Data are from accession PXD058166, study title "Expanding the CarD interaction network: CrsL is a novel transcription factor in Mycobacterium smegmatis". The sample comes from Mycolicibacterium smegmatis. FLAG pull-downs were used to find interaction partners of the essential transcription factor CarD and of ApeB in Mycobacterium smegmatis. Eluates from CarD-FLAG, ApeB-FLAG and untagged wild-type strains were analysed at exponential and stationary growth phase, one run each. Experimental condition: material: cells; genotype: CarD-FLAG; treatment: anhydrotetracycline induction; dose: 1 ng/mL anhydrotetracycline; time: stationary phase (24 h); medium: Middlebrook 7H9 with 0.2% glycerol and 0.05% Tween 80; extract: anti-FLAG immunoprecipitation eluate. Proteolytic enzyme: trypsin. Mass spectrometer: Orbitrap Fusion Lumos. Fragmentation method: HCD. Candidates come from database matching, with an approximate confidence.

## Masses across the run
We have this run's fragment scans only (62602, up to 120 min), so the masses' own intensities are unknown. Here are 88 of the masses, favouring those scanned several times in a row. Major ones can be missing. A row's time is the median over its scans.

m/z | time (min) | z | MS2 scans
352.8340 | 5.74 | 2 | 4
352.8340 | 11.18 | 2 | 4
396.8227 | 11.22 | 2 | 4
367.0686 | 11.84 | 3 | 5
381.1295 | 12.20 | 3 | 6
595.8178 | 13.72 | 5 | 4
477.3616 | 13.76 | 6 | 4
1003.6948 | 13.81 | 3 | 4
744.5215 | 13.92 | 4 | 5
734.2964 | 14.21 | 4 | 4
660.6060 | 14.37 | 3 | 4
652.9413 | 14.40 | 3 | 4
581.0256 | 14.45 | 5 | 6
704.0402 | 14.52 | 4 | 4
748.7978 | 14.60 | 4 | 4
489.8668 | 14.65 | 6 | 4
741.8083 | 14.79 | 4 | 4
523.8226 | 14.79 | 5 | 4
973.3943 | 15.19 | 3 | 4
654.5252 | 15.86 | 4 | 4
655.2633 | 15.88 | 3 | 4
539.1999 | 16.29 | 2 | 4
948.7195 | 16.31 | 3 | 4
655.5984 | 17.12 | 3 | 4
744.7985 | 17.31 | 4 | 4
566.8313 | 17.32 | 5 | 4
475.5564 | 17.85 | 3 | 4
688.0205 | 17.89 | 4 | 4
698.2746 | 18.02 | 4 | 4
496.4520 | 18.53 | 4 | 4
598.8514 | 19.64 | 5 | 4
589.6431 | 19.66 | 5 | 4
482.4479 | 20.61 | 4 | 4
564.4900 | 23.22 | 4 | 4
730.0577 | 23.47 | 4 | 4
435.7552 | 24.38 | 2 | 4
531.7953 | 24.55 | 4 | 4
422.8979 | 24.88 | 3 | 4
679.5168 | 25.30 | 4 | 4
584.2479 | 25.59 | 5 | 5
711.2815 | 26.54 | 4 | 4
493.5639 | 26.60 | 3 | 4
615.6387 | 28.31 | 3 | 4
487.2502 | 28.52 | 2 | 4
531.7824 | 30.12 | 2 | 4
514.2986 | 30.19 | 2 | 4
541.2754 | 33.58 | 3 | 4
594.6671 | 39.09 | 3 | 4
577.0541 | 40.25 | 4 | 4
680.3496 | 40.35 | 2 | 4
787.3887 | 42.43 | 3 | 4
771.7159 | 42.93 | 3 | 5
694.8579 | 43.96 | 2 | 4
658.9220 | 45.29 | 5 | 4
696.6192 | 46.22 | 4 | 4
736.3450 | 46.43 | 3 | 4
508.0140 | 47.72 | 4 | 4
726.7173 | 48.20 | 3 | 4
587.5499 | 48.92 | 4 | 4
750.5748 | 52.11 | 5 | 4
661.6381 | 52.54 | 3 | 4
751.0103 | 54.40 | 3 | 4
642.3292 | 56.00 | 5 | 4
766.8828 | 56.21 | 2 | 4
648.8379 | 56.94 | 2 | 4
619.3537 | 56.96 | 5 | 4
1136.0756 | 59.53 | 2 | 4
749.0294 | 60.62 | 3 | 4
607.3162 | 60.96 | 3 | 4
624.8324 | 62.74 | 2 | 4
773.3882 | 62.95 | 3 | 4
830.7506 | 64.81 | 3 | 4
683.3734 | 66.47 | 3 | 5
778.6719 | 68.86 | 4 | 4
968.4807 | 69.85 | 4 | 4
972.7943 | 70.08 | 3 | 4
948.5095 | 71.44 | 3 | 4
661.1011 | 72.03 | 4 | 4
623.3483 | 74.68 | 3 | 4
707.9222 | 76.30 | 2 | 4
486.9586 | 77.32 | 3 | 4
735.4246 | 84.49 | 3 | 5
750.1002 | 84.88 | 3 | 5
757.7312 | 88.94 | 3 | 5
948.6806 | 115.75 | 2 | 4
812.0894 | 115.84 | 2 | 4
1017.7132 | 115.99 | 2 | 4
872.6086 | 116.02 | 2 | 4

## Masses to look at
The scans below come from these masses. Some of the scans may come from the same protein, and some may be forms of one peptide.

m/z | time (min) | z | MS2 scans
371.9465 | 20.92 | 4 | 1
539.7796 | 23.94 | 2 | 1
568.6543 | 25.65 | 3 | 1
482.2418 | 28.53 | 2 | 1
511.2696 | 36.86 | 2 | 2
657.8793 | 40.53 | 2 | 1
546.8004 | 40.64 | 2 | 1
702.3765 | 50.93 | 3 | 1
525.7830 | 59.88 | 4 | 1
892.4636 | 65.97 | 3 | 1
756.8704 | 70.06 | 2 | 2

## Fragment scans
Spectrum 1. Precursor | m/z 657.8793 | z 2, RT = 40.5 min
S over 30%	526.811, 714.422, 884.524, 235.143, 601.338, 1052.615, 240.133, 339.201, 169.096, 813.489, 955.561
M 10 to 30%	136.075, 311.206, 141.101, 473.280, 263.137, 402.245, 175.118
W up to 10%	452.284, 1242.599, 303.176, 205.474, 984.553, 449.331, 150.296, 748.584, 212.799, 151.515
Peptide call: YVPAAVIQAVQR
Estimated confidence: firm
From: RemO protein (MSMEG_4962, A0R226)
Assigned peaks: Imm-Y at 136.075 | internal-PA-CO at 141.101 | internal-PA at 169.096 | y1 at 175.118 | a2 at 235.143 | internal-PAA at 240.133 | b2 at 263.137 | y2 at 303.176 | internal-VPAA at 339.201 | y3 at 402.245 | internal-PAAVI at 452.284 | y4 at 473.280 | y10++ at 526.811 | y7 at 813.489 | y8 at 884.524 | y9 at 955.561 | y10 at 1052.615

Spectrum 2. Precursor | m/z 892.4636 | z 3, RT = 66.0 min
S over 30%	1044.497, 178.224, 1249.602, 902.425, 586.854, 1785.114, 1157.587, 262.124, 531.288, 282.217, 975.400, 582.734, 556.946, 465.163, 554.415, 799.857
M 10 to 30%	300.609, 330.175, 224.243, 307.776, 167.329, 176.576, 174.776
Peptide call: ALHAAADSVLANVDAVLAANAADVDAAR
Estimated confidence: tentative
From: Gamma-glutamyl phosphate reductase (proA, A0R115), if the peptide is right
Assigned peaks: y5 at 531.288 | y9 at 902.425 | y11 at 1044.497 | y12 at 1157.587

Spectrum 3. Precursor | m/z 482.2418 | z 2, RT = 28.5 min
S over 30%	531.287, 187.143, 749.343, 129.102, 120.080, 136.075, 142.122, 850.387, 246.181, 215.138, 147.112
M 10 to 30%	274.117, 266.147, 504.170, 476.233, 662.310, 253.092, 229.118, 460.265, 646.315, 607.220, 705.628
Peptide call: LTSWDDVK
Estimated confidence: firm
From: RemO protein (MSMEG_4962, A0R226)
Assigned peaks: y1-H2O at 129.102 | y1 at 147.112 | a2 at 187.143 | b2 at 215.138 | y2 at 246.181 | internal-SW at 274.117 | y4 at 476.233 | internal-SWDD at 504.170 | y5 at 662.310 | y6 at 749.343 | y7 at 850.387

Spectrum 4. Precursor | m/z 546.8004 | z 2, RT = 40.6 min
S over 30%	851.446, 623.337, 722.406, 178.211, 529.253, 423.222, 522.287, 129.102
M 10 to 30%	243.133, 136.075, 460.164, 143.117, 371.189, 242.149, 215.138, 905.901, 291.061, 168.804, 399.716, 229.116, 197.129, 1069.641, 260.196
Peptide call: AGIEVTVFEK
Estimated confidence: firm
From: RemO protein (MSMEG_4962, A0R226)
Assigned peaks: y1-H2O at 129.102 | internal-IE-CO at 215.138 | internal-EV at 229.116 | b3 at 242.149 | internal-IE at 243.133 | b4 at 371.189 | y3 at 423.222 | y4 at 522.287 | y5 at 623.337 | y6 at 722.406 | y7 at 851.446

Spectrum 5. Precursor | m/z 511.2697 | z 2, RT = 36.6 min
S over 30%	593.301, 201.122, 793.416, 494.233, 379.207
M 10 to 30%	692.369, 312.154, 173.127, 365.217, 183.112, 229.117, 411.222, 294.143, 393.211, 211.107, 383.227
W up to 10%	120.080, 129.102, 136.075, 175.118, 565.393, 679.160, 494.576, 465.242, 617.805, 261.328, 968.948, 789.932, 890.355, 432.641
Peptide call: EVTVVDFGR
Estimated confidence: firm
From: RemO protein (MSMEG_4962, A0R226)
Assigned peaks: Imm-F at 120.080 | y1 at 175.118 | a2 at 201.122 | b2-H2O at 211.107 | b2 at 229.117 | b3-H2O at 312.154 | y3 at 379.207 | b4-H2O at 411.222 | y4 at 494.233 | y5 at 593.301 | y6 at 692.369 | y7 at 793.416

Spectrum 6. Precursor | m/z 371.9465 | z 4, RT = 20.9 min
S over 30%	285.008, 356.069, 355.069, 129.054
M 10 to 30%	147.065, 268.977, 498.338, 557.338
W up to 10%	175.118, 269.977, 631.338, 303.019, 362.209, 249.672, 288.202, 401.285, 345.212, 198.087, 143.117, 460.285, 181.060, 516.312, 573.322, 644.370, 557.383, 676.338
Peptide call: DFRGDTVHPATLR
Estimated confidence: good
From: RemO protein (MSMEG_4962, A0R226)
Assigned peaks: y1 at 175.118 | y2 at 288.202 | y4 at 460.285 | y5 at 557.338

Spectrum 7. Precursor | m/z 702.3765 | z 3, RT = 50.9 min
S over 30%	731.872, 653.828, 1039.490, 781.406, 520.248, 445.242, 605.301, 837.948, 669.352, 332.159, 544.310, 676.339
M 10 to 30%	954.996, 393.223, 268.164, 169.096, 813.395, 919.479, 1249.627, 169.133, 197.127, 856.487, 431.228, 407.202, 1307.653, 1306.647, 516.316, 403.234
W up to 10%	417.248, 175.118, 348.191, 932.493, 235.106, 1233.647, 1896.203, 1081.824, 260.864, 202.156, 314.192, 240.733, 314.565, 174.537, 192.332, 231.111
Peptide call: VPAYLVGVGPLPEHAPDFAR
Estimated confidence: firm
From: RemO protein (MSMEG_4962, A0R226)
Assigned peaks: internal-PA at 169.096 | a2 at 169.133 | y1 at 175.118 | b2 at 197.127 | internal-AY at 235.106 | b3 at 268.164 | internal-PAY at 332.159 | internal-AYL at 348.191 | y3 at 393.223 | a4 at 403.234 | y7++ at 407.202 | b4 at 431.228 | internal-PAYL at 445.242 | a5 at 516.316 | y9++ at 520.248 | b5 at 544.310 | y5 at 605.301 | y12++ at 653.828 | y19+++ at 669.352 | y6 at 676.339 | y14++ at 731.872 | y15++ at 781.406 | y7 at 813.395 | y16++ at 837.948 | b9 at 856.487 | y17++ at 919.479 | y18++ at 954.996 | y9 at 1039.490 | y11 at 1249.627 | y12 at 1306.647 | y12 isotope at 1307.653

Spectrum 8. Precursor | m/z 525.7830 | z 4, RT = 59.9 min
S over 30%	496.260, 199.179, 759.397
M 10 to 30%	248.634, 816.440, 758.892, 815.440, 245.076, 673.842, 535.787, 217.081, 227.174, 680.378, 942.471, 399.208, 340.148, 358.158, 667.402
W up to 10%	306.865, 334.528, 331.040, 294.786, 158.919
Peptide call: LLDELGLFEKFDALPHSR
Estimated confidence: firm
From: RemO protein (MSMEG_4962, A0R226)
Assigned peaks: a2 at 199.179 | internal-DE-CO at 217.081 | b2 at 227.174 | internal-DE at 245.076 | y4++ at 248.634 | internal-LDE-H2O at 340.148 | internal-LDE at 358.158 | y3 at 399.208 | y4 at 496.260 | y9++ at 535.787 | y11++ at 673.842 | y6 at 680.378 | y13++ at 758.892 | y13++ isotope at 759.397 | y14++ at 815.440 | y8 at 942.471

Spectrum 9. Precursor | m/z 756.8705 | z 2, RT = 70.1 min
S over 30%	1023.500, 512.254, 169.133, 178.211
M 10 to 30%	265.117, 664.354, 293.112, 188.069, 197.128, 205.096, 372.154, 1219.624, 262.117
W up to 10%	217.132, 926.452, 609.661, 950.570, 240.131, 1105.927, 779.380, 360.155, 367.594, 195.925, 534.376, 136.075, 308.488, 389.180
Peptide call: EYPVPFDVGWFR via the M+1 peak
Estimated confidence: good
From: RemO protein (MSMEG_4962, A0R226)
Assigned peaks: Imm-Y at 136.075 | internal-PV-CO at 169.133 | internal-PV at 197.128 | a2 at 265.117 | b2 at 293.112 | internal-PFD at 360.155 | b3-H2O at 372.154 | y8++ at 512.254 | y5 at 664.354 | y6 at 779.380 | y7 at 926.452 | y8 at 1023.500 | y10 at 1219.624

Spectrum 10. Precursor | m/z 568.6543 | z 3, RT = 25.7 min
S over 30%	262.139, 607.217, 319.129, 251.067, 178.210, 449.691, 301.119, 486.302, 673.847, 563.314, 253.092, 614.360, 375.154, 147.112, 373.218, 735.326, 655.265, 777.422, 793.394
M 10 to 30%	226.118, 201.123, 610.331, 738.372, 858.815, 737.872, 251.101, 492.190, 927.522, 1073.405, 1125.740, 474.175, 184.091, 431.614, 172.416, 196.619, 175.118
Peptide call: IDRIKETAYQLTPR
Estimated confidence: good
From: RemO protein (MSMEG_4962, A0R226)
Assigned peaks: y1 at 175.118 | a2 at 201.123 | y3 at 373.218 | y4 at 486.302 | y5 at 614.360 | y6 at 777.422 | b8 at 927.522

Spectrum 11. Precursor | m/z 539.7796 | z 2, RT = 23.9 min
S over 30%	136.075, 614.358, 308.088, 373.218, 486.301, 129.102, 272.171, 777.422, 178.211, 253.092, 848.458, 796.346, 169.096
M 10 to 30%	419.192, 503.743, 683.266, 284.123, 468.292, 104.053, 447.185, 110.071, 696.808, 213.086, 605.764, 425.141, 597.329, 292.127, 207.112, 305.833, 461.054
Against scan 10, the neutral mass is about 625.40 Da lighter. Shared peaks include that scan's y3, y4, y5 and y6.
Peptide call: ETAYQLTPR
Estimated confidence: firm
From: RemO protein (MSMEG_4962, A0R226)
Assigned peaks: Imm-Y at 136.075 | b2-H2O at 213.086 | y2 at 272.171 | b3-H2O at 284.123 | internal-YQ at 292.127 | y3 at 373.218 | b4-H2O at 447.185 | y4-H2O at 468.292 | y4 at 486.301 | y5-NH3 at 597.329 | y5 at 614.358 | y6 at 777.422 | y7 at 848.458

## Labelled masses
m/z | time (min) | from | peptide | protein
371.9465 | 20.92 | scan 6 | DFRGDTVHPATLR | RemO protein (A0R226)
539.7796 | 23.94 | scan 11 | ETAYQLTPR | RemO protein (A0R226)
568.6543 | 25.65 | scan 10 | IDRIKETAYQLTPR | RemO protein (A0R226)
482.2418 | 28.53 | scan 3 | LTSWDDVK | RemO protein (A0R226)
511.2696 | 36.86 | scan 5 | EVTVVDFGR | RemO protein (A0R226)
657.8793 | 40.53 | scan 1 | YVPAAVIQAVQR | RemO protein (A0R226)
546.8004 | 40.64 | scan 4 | AGIEVTVFEK | RemO protein (A0R226)
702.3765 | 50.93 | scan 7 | VPAYLVGVGPLPEHAPDFAR | RemO protein (A0R226)
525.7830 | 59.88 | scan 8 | LLDELGLFEKFDALPHSR | RemO protein (A0R226)
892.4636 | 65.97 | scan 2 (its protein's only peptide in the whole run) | ALHAAADSVLANVDAVLAANAADVDAAR (uncertain) | proA, if the peptide is right (rests on one peptide)
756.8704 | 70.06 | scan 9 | EYPVPFDVGWFR via the M+1 peak | RemO protein (A0R226)

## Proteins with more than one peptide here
- Scans 1, 3, 4, 5, 6, 7, 8, 9, 10 and 11: 10 peptides of RemO protein (MSMEG_4962, A0R226). These scans cover residues 26-35, 42-72, 84-92, 179-204, 258-265, 336-347 and 386-405 of its 408 residues.